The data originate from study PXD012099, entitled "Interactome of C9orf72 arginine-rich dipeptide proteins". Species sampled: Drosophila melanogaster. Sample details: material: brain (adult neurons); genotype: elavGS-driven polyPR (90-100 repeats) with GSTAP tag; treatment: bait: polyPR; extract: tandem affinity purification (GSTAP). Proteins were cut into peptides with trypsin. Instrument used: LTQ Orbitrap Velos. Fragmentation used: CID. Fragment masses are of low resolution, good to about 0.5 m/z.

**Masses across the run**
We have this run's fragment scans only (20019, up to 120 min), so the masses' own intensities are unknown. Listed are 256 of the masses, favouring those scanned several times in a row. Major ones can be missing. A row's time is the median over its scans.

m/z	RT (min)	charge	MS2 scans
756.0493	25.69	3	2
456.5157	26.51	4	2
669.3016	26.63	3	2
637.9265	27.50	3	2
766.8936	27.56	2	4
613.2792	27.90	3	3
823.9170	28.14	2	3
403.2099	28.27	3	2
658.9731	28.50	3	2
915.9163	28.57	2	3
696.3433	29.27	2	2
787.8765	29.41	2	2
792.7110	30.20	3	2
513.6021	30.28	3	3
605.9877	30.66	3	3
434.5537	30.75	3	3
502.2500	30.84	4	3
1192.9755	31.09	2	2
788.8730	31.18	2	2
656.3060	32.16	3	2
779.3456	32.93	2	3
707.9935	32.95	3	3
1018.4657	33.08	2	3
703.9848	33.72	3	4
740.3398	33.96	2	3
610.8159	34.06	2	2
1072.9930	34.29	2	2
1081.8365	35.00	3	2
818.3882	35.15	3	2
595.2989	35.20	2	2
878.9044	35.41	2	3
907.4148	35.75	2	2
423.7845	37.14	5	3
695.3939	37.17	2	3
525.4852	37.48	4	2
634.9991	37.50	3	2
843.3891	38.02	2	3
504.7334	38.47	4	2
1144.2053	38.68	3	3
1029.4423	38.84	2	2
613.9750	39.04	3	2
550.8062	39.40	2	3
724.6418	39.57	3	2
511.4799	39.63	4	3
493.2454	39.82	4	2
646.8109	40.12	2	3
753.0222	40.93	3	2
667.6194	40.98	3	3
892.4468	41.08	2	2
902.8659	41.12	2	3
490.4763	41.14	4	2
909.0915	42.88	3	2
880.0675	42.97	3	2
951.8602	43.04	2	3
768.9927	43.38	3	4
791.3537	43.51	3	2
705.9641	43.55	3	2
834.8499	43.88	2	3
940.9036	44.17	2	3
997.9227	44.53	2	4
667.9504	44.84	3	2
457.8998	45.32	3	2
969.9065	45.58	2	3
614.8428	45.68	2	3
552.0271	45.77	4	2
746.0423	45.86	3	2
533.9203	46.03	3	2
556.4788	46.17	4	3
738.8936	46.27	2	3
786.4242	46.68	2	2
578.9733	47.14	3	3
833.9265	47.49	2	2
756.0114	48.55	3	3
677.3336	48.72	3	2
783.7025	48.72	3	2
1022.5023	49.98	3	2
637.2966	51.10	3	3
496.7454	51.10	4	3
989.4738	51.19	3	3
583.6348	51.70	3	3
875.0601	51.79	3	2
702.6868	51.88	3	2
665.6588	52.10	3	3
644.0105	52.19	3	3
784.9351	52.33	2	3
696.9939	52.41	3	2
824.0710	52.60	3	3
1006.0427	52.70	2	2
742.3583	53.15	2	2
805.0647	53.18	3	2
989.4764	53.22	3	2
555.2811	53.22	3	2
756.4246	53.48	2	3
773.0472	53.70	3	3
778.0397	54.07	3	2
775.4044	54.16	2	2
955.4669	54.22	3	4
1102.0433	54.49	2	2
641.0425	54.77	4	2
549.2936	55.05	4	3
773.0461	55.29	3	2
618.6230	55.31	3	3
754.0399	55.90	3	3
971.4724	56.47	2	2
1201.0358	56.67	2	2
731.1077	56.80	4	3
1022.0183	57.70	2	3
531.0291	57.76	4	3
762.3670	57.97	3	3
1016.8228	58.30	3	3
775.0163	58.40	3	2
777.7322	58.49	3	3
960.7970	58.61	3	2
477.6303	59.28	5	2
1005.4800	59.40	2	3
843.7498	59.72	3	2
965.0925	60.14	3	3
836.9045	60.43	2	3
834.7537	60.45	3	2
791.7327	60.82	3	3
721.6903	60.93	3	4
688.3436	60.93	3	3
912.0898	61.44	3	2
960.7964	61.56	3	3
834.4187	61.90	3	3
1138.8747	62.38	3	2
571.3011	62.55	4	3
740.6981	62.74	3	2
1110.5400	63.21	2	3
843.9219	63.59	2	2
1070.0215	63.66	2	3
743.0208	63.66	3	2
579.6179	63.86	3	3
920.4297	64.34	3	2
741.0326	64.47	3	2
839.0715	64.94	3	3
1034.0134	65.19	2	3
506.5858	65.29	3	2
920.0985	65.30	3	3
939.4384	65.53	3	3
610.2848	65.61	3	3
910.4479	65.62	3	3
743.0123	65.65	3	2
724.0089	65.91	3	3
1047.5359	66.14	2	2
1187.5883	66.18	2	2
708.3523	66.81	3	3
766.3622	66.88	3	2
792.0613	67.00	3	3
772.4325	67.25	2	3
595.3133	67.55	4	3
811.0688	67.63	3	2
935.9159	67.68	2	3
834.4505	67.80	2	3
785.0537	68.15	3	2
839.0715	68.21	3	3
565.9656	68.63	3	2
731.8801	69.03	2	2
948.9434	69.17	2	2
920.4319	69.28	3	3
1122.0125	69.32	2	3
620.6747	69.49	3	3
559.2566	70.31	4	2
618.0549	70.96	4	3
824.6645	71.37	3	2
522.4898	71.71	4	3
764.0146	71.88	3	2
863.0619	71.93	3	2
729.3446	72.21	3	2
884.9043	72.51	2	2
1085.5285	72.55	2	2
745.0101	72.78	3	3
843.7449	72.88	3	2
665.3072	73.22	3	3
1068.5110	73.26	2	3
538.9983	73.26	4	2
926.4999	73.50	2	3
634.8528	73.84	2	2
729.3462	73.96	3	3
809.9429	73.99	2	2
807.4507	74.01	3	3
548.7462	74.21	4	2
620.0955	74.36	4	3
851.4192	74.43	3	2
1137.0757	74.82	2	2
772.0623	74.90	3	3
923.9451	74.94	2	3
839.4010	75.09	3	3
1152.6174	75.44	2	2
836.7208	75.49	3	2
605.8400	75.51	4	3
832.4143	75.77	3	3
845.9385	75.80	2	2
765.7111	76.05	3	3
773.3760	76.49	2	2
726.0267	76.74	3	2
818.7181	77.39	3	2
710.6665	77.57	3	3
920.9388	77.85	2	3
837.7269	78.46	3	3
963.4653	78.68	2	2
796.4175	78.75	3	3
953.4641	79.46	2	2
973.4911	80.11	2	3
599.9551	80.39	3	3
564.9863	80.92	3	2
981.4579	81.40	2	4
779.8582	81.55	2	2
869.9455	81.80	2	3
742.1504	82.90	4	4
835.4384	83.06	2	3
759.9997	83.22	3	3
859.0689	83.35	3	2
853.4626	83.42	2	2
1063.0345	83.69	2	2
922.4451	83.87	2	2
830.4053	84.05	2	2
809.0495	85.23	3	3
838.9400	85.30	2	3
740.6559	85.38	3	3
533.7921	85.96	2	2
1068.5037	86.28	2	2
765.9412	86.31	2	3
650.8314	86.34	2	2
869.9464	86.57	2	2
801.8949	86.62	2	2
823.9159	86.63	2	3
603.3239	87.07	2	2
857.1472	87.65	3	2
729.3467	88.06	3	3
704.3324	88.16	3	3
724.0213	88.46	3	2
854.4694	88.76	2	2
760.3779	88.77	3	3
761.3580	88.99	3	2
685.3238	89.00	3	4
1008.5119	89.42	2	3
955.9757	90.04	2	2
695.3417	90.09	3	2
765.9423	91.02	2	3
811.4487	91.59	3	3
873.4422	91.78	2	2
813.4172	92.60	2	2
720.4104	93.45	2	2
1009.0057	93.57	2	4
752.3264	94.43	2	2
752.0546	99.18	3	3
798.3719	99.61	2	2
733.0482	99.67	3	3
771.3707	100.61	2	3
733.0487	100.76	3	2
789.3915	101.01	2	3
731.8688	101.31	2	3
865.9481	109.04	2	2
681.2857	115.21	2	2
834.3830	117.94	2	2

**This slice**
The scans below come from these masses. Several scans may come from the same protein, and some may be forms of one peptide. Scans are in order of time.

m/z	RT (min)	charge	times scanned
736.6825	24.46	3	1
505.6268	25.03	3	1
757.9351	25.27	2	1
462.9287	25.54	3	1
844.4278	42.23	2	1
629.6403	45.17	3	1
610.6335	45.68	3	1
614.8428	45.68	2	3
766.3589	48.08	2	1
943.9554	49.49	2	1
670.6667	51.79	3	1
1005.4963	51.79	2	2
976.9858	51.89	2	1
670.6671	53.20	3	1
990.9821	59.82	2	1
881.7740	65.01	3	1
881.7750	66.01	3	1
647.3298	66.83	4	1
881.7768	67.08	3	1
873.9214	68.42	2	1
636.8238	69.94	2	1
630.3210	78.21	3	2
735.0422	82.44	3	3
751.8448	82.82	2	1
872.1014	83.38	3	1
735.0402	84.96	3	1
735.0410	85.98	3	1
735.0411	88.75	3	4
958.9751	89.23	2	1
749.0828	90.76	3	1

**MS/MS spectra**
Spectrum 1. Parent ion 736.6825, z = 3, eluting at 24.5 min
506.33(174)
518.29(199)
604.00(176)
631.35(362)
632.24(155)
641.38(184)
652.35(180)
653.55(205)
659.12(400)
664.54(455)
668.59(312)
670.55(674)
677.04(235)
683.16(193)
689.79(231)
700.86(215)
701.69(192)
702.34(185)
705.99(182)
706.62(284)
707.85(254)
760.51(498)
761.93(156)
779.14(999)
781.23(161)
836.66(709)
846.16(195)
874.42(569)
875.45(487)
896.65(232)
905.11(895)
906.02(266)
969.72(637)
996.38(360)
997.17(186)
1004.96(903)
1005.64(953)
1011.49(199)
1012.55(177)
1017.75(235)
Candidates, best first: {"AKAEHDRQTC(cam)HNELNQTR": "confident, 99%"}
Protein: Myosin heavy chain, muscle (Mhc, P05661)
Marked peaks: 506.33 y8²⁺ | 518.29 y4 | 631.35 y5 | 632.24 y5 M+1 | 652.35 b6 | 670.55 y16³⁺ | 700.86 y11²⁺ | 760.51 y6 | 779.14 y12²⁺ | 836.66 y13²⁺ | 846.16 b14²⁺ | 874.42 y7 | 905.11 y14²⁺ | 969.72 y15²⁺ | 1004.96 y16²⁺ | 1011.49 y8 | 1017.75 b17²⁺

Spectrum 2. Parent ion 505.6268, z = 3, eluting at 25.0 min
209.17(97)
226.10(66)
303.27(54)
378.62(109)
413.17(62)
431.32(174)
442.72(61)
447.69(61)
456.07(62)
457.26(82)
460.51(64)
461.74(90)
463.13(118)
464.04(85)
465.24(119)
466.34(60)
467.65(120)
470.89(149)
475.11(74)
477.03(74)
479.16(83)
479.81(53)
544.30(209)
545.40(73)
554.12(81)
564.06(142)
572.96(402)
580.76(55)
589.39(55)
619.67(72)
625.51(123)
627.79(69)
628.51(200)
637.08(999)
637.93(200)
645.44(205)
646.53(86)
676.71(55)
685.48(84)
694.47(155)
Candidates, best first: {"NKKELEQTIQRK": "confident, 99%"}
Protein: Myosin heavy chain, muscle (Mhc, P05661)
Marked peaks: 226.10 b2-NH3 | 303.27 y2 | 431.32 y3 | 457.26 b11³⁺ | 544.30 y4 | 545.40 y4 M+1 | 572.96 y9²⁺ | 637.08 y10²⁺ | 645.44 y5 | 646.53 y5 M+1

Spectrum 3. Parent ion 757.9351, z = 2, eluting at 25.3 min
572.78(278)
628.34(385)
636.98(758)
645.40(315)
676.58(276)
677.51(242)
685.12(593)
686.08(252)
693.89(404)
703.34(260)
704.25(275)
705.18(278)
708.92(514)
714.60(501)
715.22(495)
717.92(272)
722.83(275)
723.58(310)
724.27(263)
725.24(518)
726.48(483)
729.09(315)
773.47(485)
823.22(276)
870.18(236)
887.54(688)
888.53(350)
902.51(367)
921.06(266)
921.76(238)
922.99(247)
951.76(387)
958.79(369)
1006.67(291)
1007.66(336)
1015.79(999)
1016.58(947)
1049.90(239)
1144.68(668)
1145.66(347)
Same neutral mass as scan 2, in a different charge state and at about the same time. The peaks in common include that scan's y5, y9²⁺ and y10²⁺.
Candidates, best first: {"NKKELEQTIQRK": "confident, 99%"}
Protein: Myosin heavy chain, muscle (Mhc, P05661)
Marked peaks: 572.78 y9²⁺ | 636.98 y10²⁺ | 645.40 y5 | 773.47 y6 | 902.51 y7 | 1015.79 y8 | 1144.68 y9 | 1145.66 y9 M+1

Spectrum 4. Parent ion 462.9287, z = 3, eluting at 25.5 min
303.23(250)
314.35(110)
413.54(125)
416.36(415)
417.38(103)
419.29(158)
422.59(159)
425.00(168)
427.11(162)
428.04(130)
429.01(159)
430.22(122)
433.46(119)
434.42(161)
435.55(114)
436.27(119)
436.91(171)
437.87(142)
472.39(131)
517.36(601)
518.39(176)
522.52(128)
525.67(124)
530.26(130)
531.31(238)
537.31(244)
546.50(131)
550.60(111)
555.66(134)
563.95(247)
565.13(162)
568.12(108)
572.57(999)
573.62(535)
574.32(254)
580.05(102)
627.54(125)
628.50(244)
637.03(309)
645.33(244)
Against scan 3, the neutral mass is about 128.09 Da lighter. Shifted by that mass, divided by the ion's charge: scan 3's y5 to 517.36 (y4 here), y6 to 645.33 (y5 here), y10²⁺ to 572.57 (y9²⁺ here).
Candidates, best first: {"NKKELEQTIQR": "confident, 98%"}
Protein: Myosin heavy chain, muscle (Mhc, P05661)
Marked peaks: 303.23 y2 | 416.36 y3 | 417.38 y3 M+1 | 517.36 y4 | 518.39 y4 M+1 | 572.57 y9²⁺ | 637.03 y10²⁺ | 645.33 y5

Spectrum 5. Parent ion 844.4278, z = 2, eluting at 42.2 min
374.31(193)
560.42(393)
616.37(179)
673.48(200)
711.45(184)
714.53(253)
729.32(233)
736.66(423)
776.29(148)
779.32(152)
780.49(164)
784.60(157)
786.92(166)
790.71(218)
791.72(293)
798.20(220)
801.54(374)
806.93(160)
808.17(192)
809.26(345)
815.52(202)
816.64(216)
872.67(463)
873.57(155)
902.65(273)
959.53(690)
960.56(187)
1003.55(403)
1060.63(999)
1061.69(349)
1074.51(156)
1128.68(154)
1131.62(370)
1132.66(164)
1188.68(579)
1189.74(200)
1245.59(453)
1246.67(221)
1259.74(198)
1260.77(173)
Candidates, best first: {"LEEAGGATSAQIE(cam)LNK": "fairly confident, 90%"}
Protein: Myosin heavy chain, muscle (Mhc, P05661)
Marked peaks: 374.31 y3 | 560.42 y4 | 673.48 y5 | 711.45 b8-H2O | 729.32 b8 | 801.54 y6 | 872.67 y7 | 873.57 y7 M+1 | 959.53 y8 | 960.56 y8 M+1 | 1060.63 y9 | 1061.69 y9 M+1 | 1128.68 b12 | 1131.62 y10 | 1132.66 y10 M+1 | 1188.68 y11 | 1189.74 y11 M+1 | 1245.59 y12 | 1246.67 y12 M+1

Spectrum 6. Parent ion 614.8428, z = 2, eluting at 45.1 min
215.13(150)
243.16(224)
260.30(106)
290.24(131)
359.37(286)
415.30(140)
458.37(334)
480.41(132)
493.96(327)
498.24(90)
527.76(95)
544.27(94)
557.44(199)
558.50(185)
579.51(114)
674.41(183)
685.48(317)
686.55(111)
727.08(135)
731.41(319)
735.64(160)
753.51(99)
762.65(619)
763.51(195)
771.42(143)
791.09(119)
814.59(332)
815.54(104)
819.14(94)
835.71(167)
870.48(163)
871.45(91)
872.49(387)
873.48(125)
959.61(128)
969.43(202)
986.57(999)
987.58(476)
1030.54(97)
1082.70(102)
Candidates, best first: {"LED(cam)EQVVVLK": "tentative, 60%", "LEDE(cam)QVVVLK": "doubtful, 15%"}
The fragments leave the site open.
Protein: Myosin heavy chain, muscle (Mhc, P05661), if the peptide is right
Marked peaks under the best match: 215.13 a2 | 243.16 b2 | 260.30 y2 | 359.37 y3 | 415.30 b3 | 458.37 y4 | 493.96 y8²⁺ | 544.27 b4 | 557.44 y5 | 685.48 y6 | 686.55 y6 M+1 | 771.42 b6 | 814.59 y7 | 815.54 y7 M+1 | 870.48 b7 | 871.45 b7 M+1 | 969.43 b8 | 986.57 y8 | 987.58 y8 M+1 | 1082.70 b9

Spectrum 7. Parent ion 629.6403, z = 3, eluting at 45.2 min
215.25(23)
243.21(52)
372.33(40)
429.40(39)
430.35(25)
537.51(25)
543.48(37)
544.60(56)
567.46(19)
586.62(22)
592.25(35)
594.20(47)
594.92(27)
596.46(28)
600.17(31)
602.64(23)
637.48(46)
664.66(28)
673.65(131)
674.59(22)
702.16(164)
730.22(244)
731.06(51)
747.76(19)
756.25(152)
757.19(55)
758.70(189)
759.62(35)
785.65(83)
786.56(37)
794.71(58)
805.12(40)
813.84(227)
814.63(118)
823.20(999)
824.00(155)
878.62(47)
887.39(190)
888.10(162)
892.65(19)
Candidates, best first: {"IEELEE(cam)EVEAERQAR": "tentative, 50%", "IEELEEE(cam)VEAERQAR": "doubtful, 10%"}
The fragments leave the site open.
Protein: Myosin heavy chain, muscle (Mhc, P05661), if the peptide is right
Marked peaks under the best match: 215.25 a2 | 243.21 b2 | 372.33 b3 | 544.60 y9²⁺ | 637.48 y10²⁺ | 702.16 y11²⁺ | 730.22 y6 | 731.06 y6 M+1 | 758.70 y12²⁺ | 823.20 y13²⁺ | 887.39 y14²⁺

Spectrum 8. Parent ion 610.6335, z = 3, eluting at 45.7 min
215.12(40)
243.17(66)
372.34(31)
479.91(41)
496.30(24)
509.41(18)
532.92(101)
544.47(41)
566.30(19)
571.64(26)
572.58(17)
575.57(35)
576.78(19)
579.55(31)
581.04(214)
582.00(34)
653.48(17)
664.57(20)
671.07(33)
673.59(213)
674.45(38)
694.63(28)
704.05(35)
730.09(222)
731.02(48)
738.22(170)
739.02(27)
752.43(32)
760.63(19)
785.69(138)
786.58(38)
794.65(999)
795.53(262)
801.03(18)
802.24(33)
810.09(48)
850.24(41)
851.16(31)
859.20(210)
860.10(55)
Candidates, best first: {"IEELEEEVEAERQAR": "confident, 99%"}
Protein: Myosin heavy chain, muscle (Mhc, P05661)
Marked peaks: 673.59 y11²⁺ | 730.09 y6 or y12²⁺ | 785.69 y13-NH3²⁺ or y13-H2O²⁺ | 794.65 y13²⁺ | 859.20 y7 | 860.10 y7 M+1

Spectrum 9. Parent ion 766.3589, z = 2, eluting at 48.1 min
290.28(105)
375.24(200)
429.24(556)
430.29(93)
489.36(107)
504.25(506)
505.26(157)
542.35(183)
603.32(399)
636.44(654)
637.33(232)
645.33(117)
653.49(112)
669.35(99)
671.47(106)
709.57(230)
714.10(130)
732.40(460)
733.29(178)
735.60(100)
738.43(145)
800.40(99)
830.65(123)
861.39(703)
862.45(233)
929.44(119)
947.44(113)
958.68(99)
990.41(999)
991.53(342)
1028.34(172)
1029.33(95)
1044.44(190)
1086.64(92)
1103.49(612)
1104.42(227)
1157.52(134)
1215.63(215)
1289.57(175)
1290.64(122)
Candidates, best first: {"IEE(cam)LEEEVEAER": "leaning, 80%"}
Protein: Myosin heavy chain, muscle (Mhc, P05661), if the peptide is right
Marked peaks: 375.24 y3 | 429.24 b3 | 430.29 b3 M+1 | 504.25 y4 | 505.26 y4 M+1 | 542.35 b4 | 603.32 y5 | 636.44 y10-H2O²⁺ | 645.33 y10²⁺ | 671.47 b5 | 732.40 y6 | 733.29 y6 M+1 | 800.40 b6 | 861.39 y7 | 862.45 y7 M+1 | 929.44 b7 | 990.41 y8 | 991.53 y8 M+1 | 1028.34 b8 | 1029.33 b8 M+1 | 1103.49 y9 | 1104.42 y9 M+1 | 1157.52 b9 | 1289.57 y10 | 1290.64 y10 M+1

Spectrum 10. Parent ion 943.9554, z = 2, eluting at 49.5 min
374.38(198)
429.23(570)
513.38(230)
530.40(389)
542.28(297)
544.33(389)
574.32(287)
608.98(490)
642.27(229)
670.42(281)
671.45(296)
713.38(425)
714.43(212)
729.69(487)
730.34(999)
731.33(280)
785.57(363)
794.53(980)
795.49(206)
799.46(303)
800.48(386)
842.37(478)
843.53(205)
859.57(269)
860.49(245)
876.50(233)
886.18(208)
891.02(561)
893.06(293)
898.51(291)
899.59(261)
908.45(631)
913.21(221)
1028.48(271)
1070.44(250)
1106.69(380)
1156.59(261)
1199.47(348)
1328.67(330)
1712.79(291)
Candidates, best first: {"(cam)-IEELEEEVEAERQAR": "leaning, 70%", "IE(cam)ELEEEVEAERQAR": "doubtful, 5%"}
The fragments leave the site open.
Protein: Myosin heavy chain, muscle (Mhc, P05661), if the peptide is right
Marked peaks under the best match: 374.38 y3 | 429.23 b3 | 513.38 y4-NH3 | 530.40 y4 | 542.28 b4 | 544.33 y9²⁺ | 608.98 y10²⁺ | 642.27 y5-NH3 | 671.45 b5 | 713.38 y6-NH3 | 714.43 y6-NH3 M+1 | 729.69 y12²⁺ | 730.34 y6 | 731.33 y6 M+1 | 794.53 y13²⁺ | 800.48 b6 | 859.57 y7 | 1028.48 b8 | 1070.44 y9-NH3 | 1712.79 b14

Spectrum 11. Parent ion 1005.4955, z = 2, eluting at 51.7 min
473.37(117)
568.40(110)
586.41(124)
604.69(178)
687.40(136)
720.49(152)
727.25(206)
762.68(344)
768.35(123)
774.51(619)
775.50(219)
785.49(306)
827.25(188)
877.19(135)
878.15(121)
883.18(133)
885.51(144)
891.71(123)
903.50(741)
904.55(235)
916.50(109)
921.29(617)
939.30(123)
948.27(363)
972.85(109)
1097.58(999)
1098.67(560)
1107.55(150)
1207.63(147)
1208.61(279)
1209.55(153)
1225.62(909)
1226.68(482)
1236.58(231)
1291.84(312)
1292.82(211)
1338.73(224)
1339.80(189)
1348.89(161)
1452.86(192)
Candidates, best first: {"DLEEANIQH(cam)ESTLANLR": "fairly confident, 90%"}
Protein: Myosin heavy chain, muscle (Mhc, P05661)
Marked peaks: 473.37 y4 | 568.40 y5-H2O | 586.41 y5 | 687.40 y6 | 727.25 y12²⁺ | 762.68 y13²⁺ | 768.35 b7-NH3 | 774.51 y7 | 775.50 y7 M+1 | 785.49 b7 | 827.25 y14²⁺ | 885.51 y8-H2O | 891.71 y15²⁺ | 903.50 y8 | 904.55 y8 M+1 | 948.27 y16²⁺ | 1097.58 y9 | 1098.67 y9 M+1 | 1107.55 b9 | 1207.63 y10-H2O | 1208.61 y10-NH3 or a10 | 1225.62 y10 | 1226.68 y10 M+1 | 1236.58 b10 | 1338.73 y11 | 1339.80 y11 M+1 | 1452.86 y12

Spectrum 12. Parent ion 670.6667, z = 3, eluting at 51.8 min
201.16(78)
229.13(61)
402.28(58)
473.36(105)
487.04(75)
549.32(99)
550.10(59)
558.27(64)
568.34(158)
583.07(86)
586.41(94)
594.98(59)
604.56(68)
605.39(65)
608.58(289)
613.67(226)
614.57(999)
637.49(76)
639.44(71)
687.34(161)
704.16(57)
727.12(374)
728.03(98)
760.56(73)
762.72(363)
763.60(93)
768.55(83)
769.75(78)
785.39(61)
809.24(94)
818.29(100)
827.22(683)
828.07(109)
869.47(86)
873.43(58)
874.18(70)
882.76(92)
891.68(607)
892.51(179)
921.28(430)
Candidates, best first: {"DLEEANIQH(cam)ESTLANLR": "tentative, 45%", "DLEEANIQHE(cam)STLANLR": "doubtful, 30%"}
The fragments leave the site open.
Protein: Myosin heavy chain, muscle (Mhc, P05661), if the peptide is right
Marked peaks under the best match: 201.16 a2 | 229.13 b2 | 402.28 y3 | 473.36 y4 | 487.04 b4 | 549.32 y9²⁺ | 558.27 b5 | 568.34 y5-H2O | 586.41 y5 | 594.98 y15³⁺ | 604.56 y10-H2O²⁺ | 613.67 y10²⁺ | 687.34 y6 | 727.12 y12²⁺ | 760.56 b13-H2O²⁺ | 762.72 y13²⁺ | 785.39 b7 | 827.22 y14²⁺ | 882.76 y15-H2O²⁺ | 891.68 y15²⁺

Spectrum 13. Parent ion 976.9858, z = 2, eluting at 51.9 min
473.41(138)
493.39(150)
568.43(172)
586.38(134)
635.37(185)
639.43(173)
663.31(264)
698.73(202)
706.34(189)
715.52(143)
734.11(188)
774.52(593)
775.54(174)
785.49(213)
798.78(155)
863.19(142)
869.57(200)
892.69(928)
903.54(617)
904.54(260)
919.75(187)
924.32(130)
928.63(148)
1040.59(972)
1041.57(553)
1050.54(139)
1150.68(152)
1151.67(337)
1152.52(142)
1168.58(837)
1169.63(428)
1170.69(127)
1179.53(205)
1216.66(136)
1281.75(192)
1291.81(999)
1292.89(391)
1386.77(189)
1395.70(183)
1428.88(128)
Against scan 11, this peptide measures about 57.02 Da lighter. The peaks in common include scan 11's b7, y4, y5, y7 and y8. Shifted by that mass: that scan's b9 to 1050.54, b10 to 1179.53, y9 to 1040.59, y10 to 1168.58, y11 to 1281.75.
Candidates, best first: {"DLEEANIQHESTLANLR": "confident, 99%"}
Protein: Myosin heavy chain, muscle (Mhc, P05661)
Marked peaks: 473.41 y4 | 568.43 y5-H2O | 586.38 y5 | 698.73 y12²⁺ | 734.11 y13²⁺ | 774.52 y7 | 775.54 y7 M+1 | 785.49 b7 | 798.78 y14²⁺ | 863.19 y15²⁺ | 903.54 y8 | 904.54 y8 M+1 | 919.75 y16²⁺ | 1040.59 y9 | 1041.57 y9 M+1 | 1050.54 b9 | 1150.68 y10-H2O | 1168.58 y10 | 1169.63 y10 M+1 | 1179.53 b10 | 1281.75 y11 | 1395.70 y12

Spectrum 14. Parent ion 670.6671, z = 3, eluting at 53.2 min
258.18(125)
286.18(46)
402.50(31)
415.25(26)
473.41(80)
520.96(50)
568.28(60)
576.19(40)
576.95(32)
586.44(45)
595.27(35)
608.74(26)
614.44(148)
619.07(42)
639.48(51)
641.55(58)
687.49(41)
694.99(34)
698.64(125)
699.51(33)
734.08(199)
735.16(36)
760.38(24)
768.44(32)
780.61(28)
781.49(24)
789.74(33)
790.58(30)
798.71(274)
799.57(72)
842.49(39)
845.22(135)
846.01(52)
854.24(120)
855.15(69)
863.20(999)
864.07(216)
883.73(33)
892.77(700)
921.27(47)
Candidates, best first: {"(cam)-DLEEANIQHESTLANLR": "doubtful, 35%", "D(cam)LEEANIQHESTLANLR": "doubtful, 35%"}
The fragments leave the site open.
Protein: Myosin heavy chain, muscle (Mhc, P05661), if the peptide is right
Marked peaks under the best match: 258.18 a2 | 286.18 b2 | 415.25 b3 | 473.41 y4 | 520.96 y9²⁺ | 586.44 y5 | 619.07 b10²⁺ | 641.55 y11²⁺ | 687.49 y6 | 698.64 y12²⁺ | 734.08 y13²⁺ | 798.71 y14²⁺ | 842.49 b7 | 854.24 y15-H2O²⁺ | 863.20 y15²⁺

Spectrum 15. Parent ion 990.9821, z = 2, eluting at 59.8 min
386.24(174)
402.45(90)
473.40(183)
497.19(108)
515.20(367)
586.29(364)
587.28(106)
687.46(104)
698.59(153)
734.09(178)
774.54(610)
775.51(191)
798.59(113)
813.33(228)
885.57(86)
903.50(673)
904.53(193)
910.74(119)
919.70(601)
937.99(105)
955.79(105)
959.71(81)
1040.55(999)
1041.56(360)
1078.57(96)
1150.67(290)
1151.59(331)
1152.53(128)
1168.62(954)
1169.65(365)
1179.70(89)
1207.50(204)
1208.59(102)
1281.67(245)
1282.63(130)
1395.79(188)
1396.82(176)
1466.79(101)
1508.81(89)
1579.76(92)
Compared with scan 13, the neutral mass is about 27.99 Da heavier. Shared peaks include scan 13's y8, y9, y10, y11, y12, y13²⁺, y14²⁺ and y16²⁺. Shifted by that mass: that scan's b7 to 813.33, b9 to 1078.57, b10 to 1207.50.
Candidates, best first: {"(fo)-DLEEANIQHESTLANLR": "fairly confident, 90%"}
Protein: Myosin heavy chain, muscle (Mhc, P05661)
Marked peaks: 386.24 b3 | 402.45 y3 | 473.40 y4 | 497.19 b4-H2O | 515.20 b4 | 586.29 b5 or y5 | 687.46 y6 | 698.59 y12²⁺ or b12²⁺ | 734.09 y13²⁺ | 774.54 y7 | 775.51 y7 M+1 | 798.59 y14²⁺ | 813.33 b7 | 885.57 y8-H2O | 903.50 y8 | 904.53 y8 M+1 | 919.70 y16²⁺ | 1040.55 y9 | 1041.56 y9 M+1 | 1078.57 b9 | 1150.67 y10-H2O | 1151.59 y10-NH3 | 1152.53 y10-NH3 M+1 | 1168.62 y10 | 1169.65 y10 M+1 | 1207.50 b10 | 1208.59 b10 M+1 | 1281.67 y11 | 1282.63 y11 M+1 | 1395.79 y12 | 1396.82 y12 M+1 | 1466.79 y13 | 1508.81 b13 | 1579.76 b14

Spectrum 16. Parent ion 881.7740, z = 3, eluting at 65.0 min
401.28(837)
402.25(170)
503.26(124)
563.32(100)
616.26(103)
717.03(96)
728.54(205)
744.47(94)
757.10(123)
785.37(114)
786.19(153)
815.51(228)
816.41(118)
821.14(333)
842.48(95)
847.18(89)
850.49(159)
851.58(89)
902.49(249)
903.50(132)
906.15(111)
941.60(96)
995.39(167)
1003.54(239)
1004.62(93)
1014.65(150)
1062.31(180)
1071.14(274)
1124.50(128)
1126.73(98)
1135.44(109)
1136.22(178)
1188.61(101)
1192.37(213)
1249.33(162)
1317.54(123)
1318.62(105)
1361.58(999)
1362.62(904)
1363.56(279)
Candidates, best first: {"ELEELGE(cam)RLEEAGGATSAQIELNK": "doubtful, 25%", "ELEELGERLE(cam)EAGGATSAQIELNK": "doubtful, 10%", "ELEELGERLEE(cam)AGGATSAQIELNK": "doubtful, 10%", "ELEE(cam)LGERLEEAGGATSAQIELNK": "doubtful, 10%"}
The fragments leave the site open.
Protein: Myosin heavy chain, muscle (Mhc, P05661), if the peptide is right
Marked peaks under the best match: 503.26 y4 | 616.26 y5 | 728.54 b12²⁺ | 744.47 y6 | 757.10 b13²⁺ | 785.37 b14²⁺ | 815.51 y7 | 816.41 y7 M+1 | 821.14 b15²⁺ | 902.49 y8 | 903.50 y8 M+1 | 906.15 b17-H2O²⁺ | 941.60 b18-H2O²⁺ | 995.39 b8-H2O | 1003.54 y9 | 1004.62 y9 M+1 | 1014.65 b19²⁺ | 1071.14 b20²⁺ | 1126.73 b9 or b21-H2O²⁺ | 1135.44 b21²⁺ | 1188.61 y12 | 1192.37 b22²⁺ or y22-H2O²⁺ | 1249.33 b23²⁺

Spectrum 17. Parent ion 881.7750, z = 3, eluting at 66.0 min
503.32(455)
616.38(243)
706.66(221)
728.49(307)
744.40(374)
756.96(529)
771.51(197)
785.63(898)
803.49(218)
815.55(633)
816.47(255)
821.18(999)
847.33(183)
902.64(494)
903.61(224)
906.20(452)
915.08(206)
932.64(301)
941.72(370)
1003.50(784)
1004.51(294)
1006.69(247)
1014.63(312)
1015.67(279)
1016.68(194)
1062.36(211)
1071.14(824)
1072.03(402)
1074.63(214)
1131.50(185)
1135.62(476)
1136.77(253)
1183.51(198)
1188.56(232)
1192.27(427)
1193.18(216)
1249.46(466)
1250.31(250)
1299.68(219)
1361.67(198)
Candidates, best first: {"ELEELGERLE(cam)EAGGATSAQIELNK": "doubtful, 25%", "ELEELGE(cam)RLEEAGGATSAQIELNK": "doubtful, 25%", "ELEELGERLEE(cam)AGGATSAQIELNK": "doubtful, 25%"}
The fragments leave the site open.
Protein: Myosin heavy chain, muscle (Mhc, P05661), if the peptide is right
Marked peaks under the best match: 503.32 y4 | 616.38 y5 | 728.49 b12²⁺ | 744.40 y6 | 756.96 b13²⁺ | 785.63 b14²⁺ | 815.55 y7 | 816.47 y7 M+1 | 821.18 b15²⁺ | 902.64 y8 | 903.61 y8 M+1 | 906.20 b17-H2O²⁺ | 915.08 b17²⁺ | 941.72 b18-H2O²⁺ | 1003.50 y9 | 1004.51 y9 M+1 | 1006.69 y19-H2O²⁺ | 1014.63 b19²⁺ | 1071.14 b20²⁺ | 1074.63 y10 | 1131.50 y11 | 1135.62 b21²⁺ | 1183.51 b22-H2O²⁺ or b22-NH3²⁺ | 1188.56 y12 | 1192.27 b22²⁺ | 1249.46 b23²⁺

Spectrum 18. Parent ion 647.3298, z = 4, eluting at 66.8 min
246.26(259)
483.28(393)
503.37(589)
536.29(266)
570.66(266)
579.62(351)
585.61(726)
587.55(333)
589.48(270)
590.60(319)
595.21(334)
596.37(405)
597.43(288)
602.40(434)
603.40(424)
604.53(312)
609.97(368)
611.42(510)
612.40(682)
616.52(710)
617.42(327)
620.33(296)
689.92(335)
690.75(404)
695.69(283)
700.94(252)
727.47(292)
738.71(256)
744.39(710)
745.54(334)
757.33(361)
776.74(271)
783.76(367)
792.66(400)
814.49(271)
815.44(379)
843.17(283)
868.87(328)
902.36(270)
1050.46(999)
Candidates, best first: {"ELEELGERLEEAGGATSAQIELNK": "fairly confident, 90%"}
Protein: Myosin heavy chain, muscle (Mhc, P05661)
Marked peaks: 483.28 b4-H2O | 503.37 y4 | 595.21 y12²⁺ | 596.37 y17³⁺ or b5-H2O | 616.52 y5 | 617.42 y5 M+1 | 727.47 y6-NH3 | 744.39 y6 | 745.54 y6 M+1 | 757.33 b14²⁺ | 792.66 b15²⁺ | 815.44 y7 | 843.17 b16²⁺ | 902.36 y8

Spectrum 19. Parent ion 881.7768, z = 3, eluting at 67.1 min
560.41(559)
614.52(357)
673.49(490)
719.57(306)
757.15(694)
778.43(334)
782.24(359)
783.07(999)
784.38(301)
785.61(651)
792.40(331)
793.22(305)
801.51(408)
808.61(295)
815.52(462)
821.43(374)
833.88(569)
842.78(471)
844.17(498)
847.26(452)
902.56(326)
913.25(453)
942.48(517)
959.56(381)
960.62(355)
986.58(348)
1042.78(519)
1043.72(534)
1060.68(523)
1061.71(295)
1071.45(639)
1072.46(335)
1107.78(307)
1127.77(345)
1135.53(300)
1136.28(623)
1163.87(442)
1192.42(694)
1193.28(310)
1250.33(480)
Against scan 18, the neutral mass is about 57.02 Da heavier. Recurring here: that scan's b14²⁺ and b15²⁺. Moved by the same mass: scan 18's y4 to 560.41, y5 to 673.49, y6 to 801.51, y8 to 959.56.
Candidates, best first: {"ELEELGERLEEAGGATSAQIE(cam)LNK": "leaning, 75%"}
Protein: Myosin heavy chain, muscle (Mhc, P05661), if the peptide is right
Marked peaks: 560.41 y4 | 673.49 y5 | 757.15 b14²⁺ | 792.40 b15²⁺ | 801.51 y6 | 959.56 y8 | 1042.78 b20²⁺ | 1060.68 y9 | 1061.71 y9 M+1 | 1135.53 b21²⁺ | 1192.42 b22²⁺

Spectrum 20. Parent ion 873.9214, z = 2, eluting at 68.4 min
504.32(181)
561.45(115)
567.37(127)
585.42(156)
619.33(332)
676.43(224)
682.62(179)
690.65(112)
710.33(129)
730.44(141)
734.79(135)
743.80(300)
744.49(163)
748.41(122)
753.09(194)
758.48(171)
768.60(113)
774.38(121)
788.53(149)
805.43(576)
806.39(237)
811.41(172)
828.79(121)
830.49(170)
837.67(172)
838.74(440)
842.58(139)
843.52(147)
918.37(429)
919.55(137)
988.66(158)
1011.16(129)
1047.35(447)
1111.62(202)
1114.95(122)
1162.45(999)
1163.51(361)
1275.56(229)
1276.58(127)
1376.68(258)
Candidates, best first: {"LEQTLDELE(cam)DSLER": "doubtful, 35%", "LEQTLDELEDSLE(cam)R": "doubtful, 20%", "LEQTLDELED(cam)SLER": "doubtful, 20%"}
The fragments leave the site open.
Protein: Myosin heavy chain, muscle (Mhc, P05661), if the peptide is right
Marked peaks under the best match: 504.32 y4 | 567.37 b5-H2O | 585.42 b5 | 619.33 y5 | 753.09 y12²⁺ | 805.43 y6 | 806.39 y6 M+1 | 811.41 b7-H2O | 918.37 y7 | 919.55 y7 M+1 | 1047.35 y8 | 1111.62 b9-NH3 | 1162.45 y9 | 1163.51 y9 M+1 | 1275.56 y10 | 1276.58 y10 M+1 | 1376.68 y11

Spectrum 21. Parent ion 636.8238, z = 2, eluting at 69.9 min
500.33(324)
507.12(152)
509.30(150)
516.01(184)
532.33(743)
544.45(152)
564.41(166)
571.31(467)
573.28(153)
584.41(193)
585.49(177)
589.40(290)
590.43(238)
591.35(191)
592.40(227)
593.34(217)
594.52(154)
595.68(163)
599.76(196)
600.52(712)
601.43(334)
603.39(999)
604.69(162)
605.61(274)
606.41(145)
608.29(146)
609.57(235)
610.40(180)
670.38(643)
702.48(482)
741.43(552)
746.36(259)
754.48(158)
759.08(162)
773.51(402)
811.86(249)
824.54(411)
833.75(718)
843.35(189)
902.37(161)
Candidates, best first: {"(fo)-LTQEAVADLER": "fairly confident, 90%"}
Protein: Myosin heavy chain, muscle (Mhc, P05661)
Marked peaks: 500.33 b4 | 516.01 y9²⁺ | 532.33 y4 | 571.31 b5 | 603.39 y5 | 670.38 b6 | 702.48 y6 | 741.43 b7 | 773.51 y7 | 902.37 y8

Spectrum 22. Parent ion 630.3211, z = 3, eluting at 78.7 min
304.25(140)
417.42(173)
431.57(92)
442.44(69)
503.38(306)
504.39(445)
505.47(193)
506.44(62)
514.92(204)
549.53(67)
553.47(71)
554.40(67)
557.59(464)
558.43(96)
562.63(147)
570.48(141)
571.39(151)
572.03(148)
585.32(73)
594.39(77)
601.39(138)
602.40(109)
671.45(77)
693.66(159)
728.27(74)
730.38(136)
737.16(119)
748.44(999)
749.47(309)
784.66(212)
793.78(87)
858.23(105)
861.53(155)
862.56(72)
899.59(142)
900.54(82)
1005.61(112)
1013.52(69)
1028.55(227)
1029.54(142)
Candidates, best first: {"AKLEQTLDELEDSLER": "confident, 99%"}
Protein: Myosin heavy chain, muscle (Mhc, P05661)
Marked peaks: 304.25 y2 | 417.42 y3 | 431.57 y7²⁺ | 442.44 b4 | 504.39 y4 | 505.47 y4 M+1 | 514.92 b9²⁺ | 562.63 b10-H2O²⁺ | 570.48 b5 | 571.39 b10²⁺ | 671.45 b6 | 693.66 b12²⁺ | 730.38 y6-H2O | 737.16 b13²⁺ | 748.44 y6 | 749.47 y6 M+1 | 784.66 b14-H2O²⁺ or b7 | 793.78 b14²⁺ | 858.23 b15²⁺ | 861.53 y7 | 862.56 y7 M+1 | 899.59 b8 | 900.54 b8 M+1 | 1028.55 b9 | 1029.54 b9 M+1

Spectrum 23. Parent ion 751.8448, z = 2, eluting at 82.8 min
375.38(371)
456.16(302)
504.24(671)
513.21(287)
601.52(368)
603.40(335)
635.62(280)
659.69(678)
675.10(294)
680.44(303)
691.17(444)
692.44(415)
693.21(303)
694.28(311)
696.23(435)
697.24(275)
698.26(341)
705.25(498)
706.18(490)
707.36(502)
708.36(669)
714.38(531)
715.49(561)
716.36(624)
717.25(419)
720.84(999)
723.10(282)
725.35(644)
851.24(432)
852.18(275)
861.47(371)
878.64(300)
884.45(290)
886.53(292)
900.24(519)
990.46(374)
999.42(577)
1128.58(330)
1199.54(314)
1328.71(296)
Candidates, best first: {"(fo)-IEELEEEVEAER": "fairly confident, 85%"}
Protein: Myosin heavy chain, muscle (Mhc, P05661)
Marked peaks: 375.38 y3 | 504.24 y4 | 513.21 b4 | 603.40 y5 | 861.47 y7 | 990.46 y8 | 999.42 b8 | 1128.58 b9 | 1199.54 b10 | 1328.71 b11

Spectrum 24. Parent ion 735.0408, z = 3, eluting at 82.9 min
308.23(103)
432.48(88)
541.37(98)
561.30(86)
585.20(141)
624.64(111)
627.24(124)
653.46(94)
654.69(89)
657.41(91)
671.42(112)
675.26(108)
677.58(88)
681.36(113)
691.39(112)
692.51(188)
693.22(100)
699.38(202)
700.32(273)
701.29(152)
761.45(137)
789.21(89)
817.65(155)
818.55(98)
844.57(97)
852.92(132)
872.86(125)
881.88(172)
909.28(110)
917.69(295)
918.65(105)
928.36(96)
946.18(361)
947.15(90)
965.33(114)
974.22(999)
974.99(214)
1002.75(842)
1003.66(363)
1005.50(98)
Candidates, best first: {"(cam)-AKLEQTLDELEDSLEREK": "doubtful, 25%", "AKLE(cam)QTLDELEDSLEREK": "doubtful, 20%", "AKLEQTLD(cam)ELEDSLEREK": "doubtful, 15%", "AKLEQTLDE(cam)LEDSLEREK": "doubtful, 5%"}
The fragments leave the site open.
Protein: Myosin heavy chain, muscle (Mhc, P05661), if the peptide is right
Marked peaks under the best match: 561.30 y4 | 624.64 y10²⁺ | 627.24 b5 | 657.41 y5-NH3 | 692.51 y17³⁺ | 761.45 y6 | 789.21 y13²⁺ | 852.92 y14²⁺ | 917.69 y15²⁺ | 974.22 y16²⁺ | 1005.50 y8

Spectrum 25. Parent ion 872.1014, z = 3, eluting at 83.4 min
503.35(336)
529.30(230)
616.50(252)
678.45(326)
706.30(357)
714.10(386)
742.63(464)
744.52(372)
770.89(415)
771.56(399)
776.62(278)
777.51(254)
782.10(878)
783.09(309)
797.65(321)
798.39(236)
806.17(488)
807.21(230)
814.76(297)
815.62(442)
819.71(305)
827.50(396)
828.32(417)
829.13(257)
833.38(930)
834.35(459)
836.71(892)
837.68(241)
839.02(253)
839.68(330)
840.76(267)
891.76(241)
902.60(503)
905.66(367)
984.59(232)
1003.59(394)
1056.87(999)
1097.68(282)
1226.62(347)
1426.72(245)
Against scan 18, this peptide measures about 27.99 Da heavier. Recurring here: that scan's y4, y5, y6, y7 and y8. Shifted by that mass, divided by the ion's charge: that scan's b14²⁺ to 770.89.
Candidates, best first: {"(fo)-ELEELGERLEEAGGATSAQIELNK": "leaning, 80%"}
Protein: Myosin heavy chain, muscle (Mhc, P05661), if the peptide is right
Marked peaks: 503.35 y4 | 529.30 b4 | 616.50 y5 | 678.45 b11²⁺ | 714.10 b12²⁺ | 742.63 b13²⁺ | 744.52 y6 | 770.89 b14²⁺ | 782.10 y22³⁺ | 815.62 y7 | 828.32 b7 | 829.13 b7 M+1 | 891.76 b17-H2O²⁺ | 902.60 y8 | 984.59 b8 | 1003.59 y9 | 1056.87 b20²⁺ | 1097.68 b9 | 1226.62 b10 | 1426.72 b12

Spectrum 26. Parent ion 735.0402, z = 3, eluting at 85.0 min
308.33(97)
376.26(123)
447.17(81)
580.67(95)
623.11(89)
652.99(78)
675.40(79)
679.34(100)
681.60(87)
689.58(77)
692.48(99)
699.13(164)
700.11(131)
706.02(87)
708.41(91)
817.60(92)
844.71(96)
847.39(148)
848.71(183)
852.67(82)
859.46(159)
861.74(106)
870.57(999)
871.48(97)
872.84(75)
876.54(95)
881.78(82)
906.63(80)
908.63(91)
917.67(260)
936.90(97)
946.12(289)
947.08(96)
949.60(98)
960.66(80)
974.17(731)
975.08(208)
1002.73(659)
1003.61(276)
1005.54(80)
Candidates, best first: {"AKLEQTLDE(cam)LEDSLEREK": "doubtful, 15%", "AKLE(cam)QTLDELEDSLEREK": "doubtful, 5%", "AKLEQTLD(cam)ELEDSLEREK": "doubtful, 5%", "(cam)-AKLEQTLDELEDSLEREK": "doubtful, 5%"}
The fragments leave the site open.
Protein: Myosin heavy chain, muscle (Mhc, P05661), if the peptide is right
Marked peaks under the best match: 652.99 y10²⁺ | 817.60 y13²⁺ | 859.46 y7-NH3 | 876.54 y7 | 881.78 y14²⁺ | 946.12 y15²⁺ | 1002.73 y16²⁺ | 1005.54 y8

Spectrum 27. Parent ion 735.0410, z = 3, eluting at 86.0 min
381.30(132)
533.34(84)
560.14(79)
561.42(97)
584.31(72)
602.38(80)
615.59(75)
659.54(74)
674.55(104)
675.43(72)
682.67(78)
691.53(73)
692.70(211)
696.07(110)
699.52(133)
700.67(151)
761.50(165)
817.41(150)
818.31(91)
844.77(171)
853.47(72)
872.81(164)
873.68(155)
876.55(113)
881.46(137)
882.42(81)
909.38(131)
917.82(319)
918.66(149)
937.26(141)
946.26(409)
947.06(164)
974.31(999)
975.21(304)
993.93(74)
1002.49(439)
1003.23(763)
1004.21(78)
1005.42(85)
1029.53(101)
Candidates, best first: {"AKLEQTLDE(cam)LEDSLEREK": "tentative, 40%", "AKLEQTLD(cam)ELEDSLEREK": "doubtful, 25%"}
The fragments leave the site open.
Protein: Myosin heavy chain, muscle (Mhc, P05661), if the peptide is right
Marked peaks under the best match: 381.30 y6²⁺ | 560.14 y9²⁺ | 561.42 y4 | 674.55 y5 | 761.50 y6 | 817.41 y13²⁺ | 876.55 y7 | 881.46 y14²⁺ or b8-H2O | 937.26 y15-H2O²⁺ | 946.26 y15²⁺ | 1002.49 y16²⁺ | 1005.42 y8

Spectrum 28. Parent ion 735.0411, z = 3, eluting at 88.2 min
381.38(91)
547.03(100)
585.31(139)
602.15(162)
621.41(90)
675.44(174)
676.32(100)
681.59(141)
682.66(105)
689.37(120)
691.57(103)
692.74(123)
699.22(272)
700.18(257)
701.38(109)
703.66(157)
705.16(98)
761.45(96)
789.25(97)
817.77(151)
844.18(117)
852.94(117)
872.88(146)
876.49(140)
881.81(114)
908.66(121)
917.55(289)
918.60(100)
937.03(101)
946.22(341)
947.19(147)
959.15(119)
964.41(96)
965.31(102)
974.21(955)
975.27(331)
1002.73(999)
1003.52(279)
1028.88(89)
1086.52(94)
Candidates, best first: {"(cam)-AKLEQTLDELEDSLEREK": "tentative, 45%", "AKLE(cam)QTLDELEDSLEREK": "doubtful, 15%", "AK(cam)LEQTLDELEDSLEREK": "doubtful, 5%"}
The fragments leave the site open.
Protein: Myosin heavy chain, muscle (Mhc, P05661), if the peptide is right
Marked peaks under the best match: 381.38 y6²⁺ | 761.45 y6 | 789.25 y13²⁺ | 852.94 y14²⁺ | 876.49 y7 | 917.55 y15²⁺ | 964.41 b16²⁺ | 974.21 y16²⁺ | 1028.88 b17²⁺ or y17-H2O²⁺

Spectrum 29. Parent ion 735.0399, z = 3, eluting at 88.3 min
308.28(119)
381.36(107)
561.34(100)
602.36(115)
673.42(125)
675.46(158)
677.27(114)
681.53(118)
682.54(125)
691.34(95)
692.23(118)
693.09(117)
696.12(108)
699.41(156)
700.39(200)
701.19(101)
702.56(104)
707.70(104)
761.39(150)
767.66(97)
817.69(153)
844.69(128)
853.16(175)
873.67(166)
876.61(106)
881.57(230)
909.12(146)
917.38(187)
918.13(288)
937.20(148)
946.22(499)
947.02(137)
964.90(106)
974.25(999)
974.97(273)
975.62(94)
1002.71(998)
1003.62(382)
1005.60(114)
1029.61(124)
Candidates, best first: {"AKLEQTLD(cam)ELEDSLEREK": "doubtful, 20%", "AKLEQTLDE(cam)LEDSLEREK": "doubtful, 15%", "(cam)-AKLEQTLDELEDSLEREK": "doubtful, 15%", "AKLE(cam)QTLDELEDSLEREK": "doubtful, 10%"}
The fragments leave the site open.
Protein: Myosin heavy chain, muscle (Mhc, P05661), if the peptide is right
Marked peaks under the best match: 381.36 y6²⁺ | 561.34 y4 | 761.39 y6 | 817.69 y13²⁺ | 876.61 y7 | 881.57 y14²⁺ | 946.22 y15²⁺ | 964.90 b16²⁺ | 1002.71 y16²⁺ | 1005.60 y8

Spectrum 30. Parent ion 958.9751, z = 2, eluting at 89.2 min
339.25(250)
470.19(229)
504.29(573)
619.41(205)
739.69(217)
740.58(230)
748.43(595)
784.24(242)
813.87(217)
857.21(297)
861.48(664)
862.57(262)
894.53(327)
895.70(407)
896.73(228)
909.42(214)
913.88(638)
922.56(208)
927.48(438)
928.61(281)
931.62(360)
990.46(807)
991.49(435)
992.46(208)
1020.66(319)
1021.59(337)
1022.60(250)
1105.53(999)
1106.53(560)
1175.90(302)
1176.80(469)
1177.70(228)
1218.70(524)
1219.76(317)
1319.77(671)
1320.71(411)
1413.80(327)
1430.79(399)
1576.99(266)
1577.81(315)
Relative to scan 22, this peptide measures about 27.99 Da heavier. The peaks in common include scan 22's y4, y6 and y7. Moved by the same mass: that scan's b4 to 470.19, b8 to 927.48.
Candidates, best first: {"(fo)-AKLEQTLDELEDSLER": "fairly confident, 85%"}
Protein: Myosin heavy chain, muscle (Mhc, P05661)
Marked peaks: 470.19 b4 | 504.29 y4 | 619.41 y5 | 748.43 y6 | 861.48 y7 | 862.57 y7 M+1 | 909.42 b8-H2O or y15²⁺ | 927.48 b8 | 928.61 b8 M+1 | 990.46 y8 | 991.49 y8 M+1 | 1105.53 y9 | 1106.53 y9 M+1 | 1218.70 y10 | 1219.76 y10 M+1 | 1319.77 y11 | 1320.71 y11 M+1 | 1413.80 b12

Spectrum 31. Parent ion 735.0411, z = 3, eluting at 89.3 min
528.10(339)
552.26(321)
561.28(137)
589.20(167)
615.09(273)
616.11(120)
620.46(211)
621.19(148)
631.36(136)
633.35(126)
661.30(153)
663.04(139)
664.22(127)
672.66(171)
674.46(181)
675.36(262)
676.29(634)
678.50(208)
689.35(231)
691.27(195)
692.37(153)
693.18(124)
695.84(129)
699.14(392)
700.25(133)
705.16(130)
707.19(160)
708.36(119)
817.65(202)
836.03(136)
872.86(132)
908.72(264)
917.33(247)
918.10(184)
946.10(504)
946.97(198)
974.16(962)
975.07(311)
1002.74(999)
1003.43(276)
Candidates, best first: {"AKLEQTLD(cam)ELEDSLEREK": "doubtful, 5%", "AKLEQTLDELE(cam)DSLEREK": "doubtful, 5%", "AKLEQTLDE(cam)LEDSLEREK": "doubtful, 5%", "AKLEQTLDELED(cam)SLEREK": "doubtful, 5%"}
The fragments leave the site open.
Protein: Myosin heavy chain, muscle (Mhc, P05661), if the peptide is right
Marked peaks under the best match: 552.26 b5-H2O | 561.28 y4 | 674.46 y5 | 817.65 y13²⁺ | 946.10 y15²⁺ | 1002.74 y16²⁺

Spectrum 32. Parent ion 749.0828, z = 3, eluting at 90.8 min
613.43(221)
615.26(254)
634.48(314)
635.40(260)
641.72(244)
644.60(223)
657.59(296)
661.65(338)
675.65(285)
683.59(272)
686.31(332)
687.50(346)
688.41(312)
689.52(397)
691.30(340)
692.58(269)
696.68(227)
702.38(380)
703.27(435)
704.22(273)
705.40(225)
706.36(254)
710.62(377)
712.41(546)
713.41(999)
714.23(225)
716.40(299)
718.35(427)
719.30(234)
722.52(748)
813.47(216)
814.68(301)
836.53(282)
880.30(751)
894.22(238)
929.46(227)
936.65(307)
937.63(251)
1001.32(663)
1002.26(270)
Candidates, best first: {"DKELSSITAKLEDEQVVVLK at M+1": "fairly confident, 85%"}
Protein: Myosin heavy chain, muscle (Mhc, P05661)
Marked peaks: 686.31 y12²⁺ | 710.62 y19³⁺ | 814.68 y7 | 836.53 y15²⁺ | 880.30 y16²⁺ | 894.22 b16²⁺ | 929.46 y8 | 936.65 y17²⁺ | 1001.32 y18²⁺

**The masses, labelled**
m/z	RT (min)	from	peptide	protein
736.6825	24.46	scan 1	AKAEHDRQTC(cam)HNELNQTR	Mhc
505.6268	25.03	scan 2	NKKELEQTIQRK	Mhc
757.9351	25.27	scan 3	NKKELEQTIQRK	Mhc
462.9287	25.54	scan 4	NKKELEQTIQR	Mhc
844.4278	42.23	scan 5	LEEAGGATSAQIE(cam)LNK	Mhc
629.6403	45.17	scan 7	IEELEE(cam)EVEAERQAR (uncertain)	Mhc, if the peptide is right
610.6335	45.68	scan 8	IEELEEEVEAERQAR	Mhc
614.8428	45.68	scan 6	LED(cam)EQVVVLK (uncertain)	Mhc, if the peptide is right
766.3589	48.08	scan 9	IEE(cam)LEEEVEAER (uncertain)	Mhc, if the peptide is right
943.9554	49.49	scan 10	(cam)-IEELEEEVEAERQAR (uncertain)	Mhc, if the peptide is right
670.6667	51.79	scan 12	DLEEANIQH(cam)ESTLANLR (only a guess)	Mhc, if the peptide is right
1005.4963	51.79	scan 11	DLEEANIQH(cam)ESTLANLR	Mhc
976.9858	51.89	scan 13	DLEEANIQHESTLANLR	Mhc
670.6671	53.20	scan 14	(cam)-DLEEANIQHESTLANLR (only a guess)	Mhc, if the peptide is right
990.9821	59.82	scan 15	(fo)-DLEEANIQHESTLANLR	Mhc
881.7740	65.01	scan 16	ELEELGE(cam)RLEEAGGATSAQIELNK (only a guess)	Mhc, if the peptide is right
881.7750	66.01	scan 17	ELEELGERLE(cam)EAGGATSAQIELNK (only a guess)	Mhc, if the peptide is right
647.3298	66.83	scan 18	ELEELGERLEEAGGATSAQIELNK	Mhc
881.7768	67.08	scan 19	ELEELGERLEEAGGATSAQIE(cam)LNK (uncertain)	Mhc, if the peptide is right
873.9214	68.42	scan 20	LEQTLDELE(cam)DSLER (only a guess)	Mhc, if the peptide is right
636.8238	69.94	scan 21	(fo)-LTQEAVADLER	Mhc
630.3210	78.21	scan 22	AKLEQTLDELEDSLER	Mhc
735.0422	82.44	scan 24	(cam)-AKLEQTLDELEDSLEREK (only a guess)	Mhc, if the peptide is right
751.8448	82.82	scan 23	(fo)-IEELEEEVEAER	Mhc
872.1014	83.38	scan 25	(fo)-ELEELGERLEEAGGATSAQIELNK (uncertain)	Mhc, if the peptide is right
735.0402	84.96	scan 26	AKLEQTLDE(cam)LEDSLEREK (only a guess)	Mhc, if the peptide is right
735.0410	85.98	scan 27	AKLEQTLDE(cam)LEDSLEREK (only a guess)	Mhc, if the peptide is right
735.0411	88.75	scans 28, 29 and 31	(cam)-AKLEQTLDELEDSLEREK (only a guess)	Mhc, if the peptide is right
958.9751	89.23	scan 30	(fo)-AKLEQTLDELEDSLER	Mhc
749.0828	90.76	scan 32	DKELSSITAKLEDEQVVVLK at M+1	Mhc

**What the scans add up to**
- Scans 1, 2, 3, 4, 5, 8, 11, 13, 15, 18, 21, 22, 23, 30 and 32: 11 peptides of Myosin heavy chain, muscle (Mhc, P05661). These scans cover residues 1024-1039, 1060-1102, 1114-1128, 1141-1164, 1176-1192 and 1214-1231 of its 1962 residues. Scans 6, 7, 9, 10, 12, 14, 16, 17, 19, 20, 24, 25, 26, 27, 28, 29 and 31 may belong here too.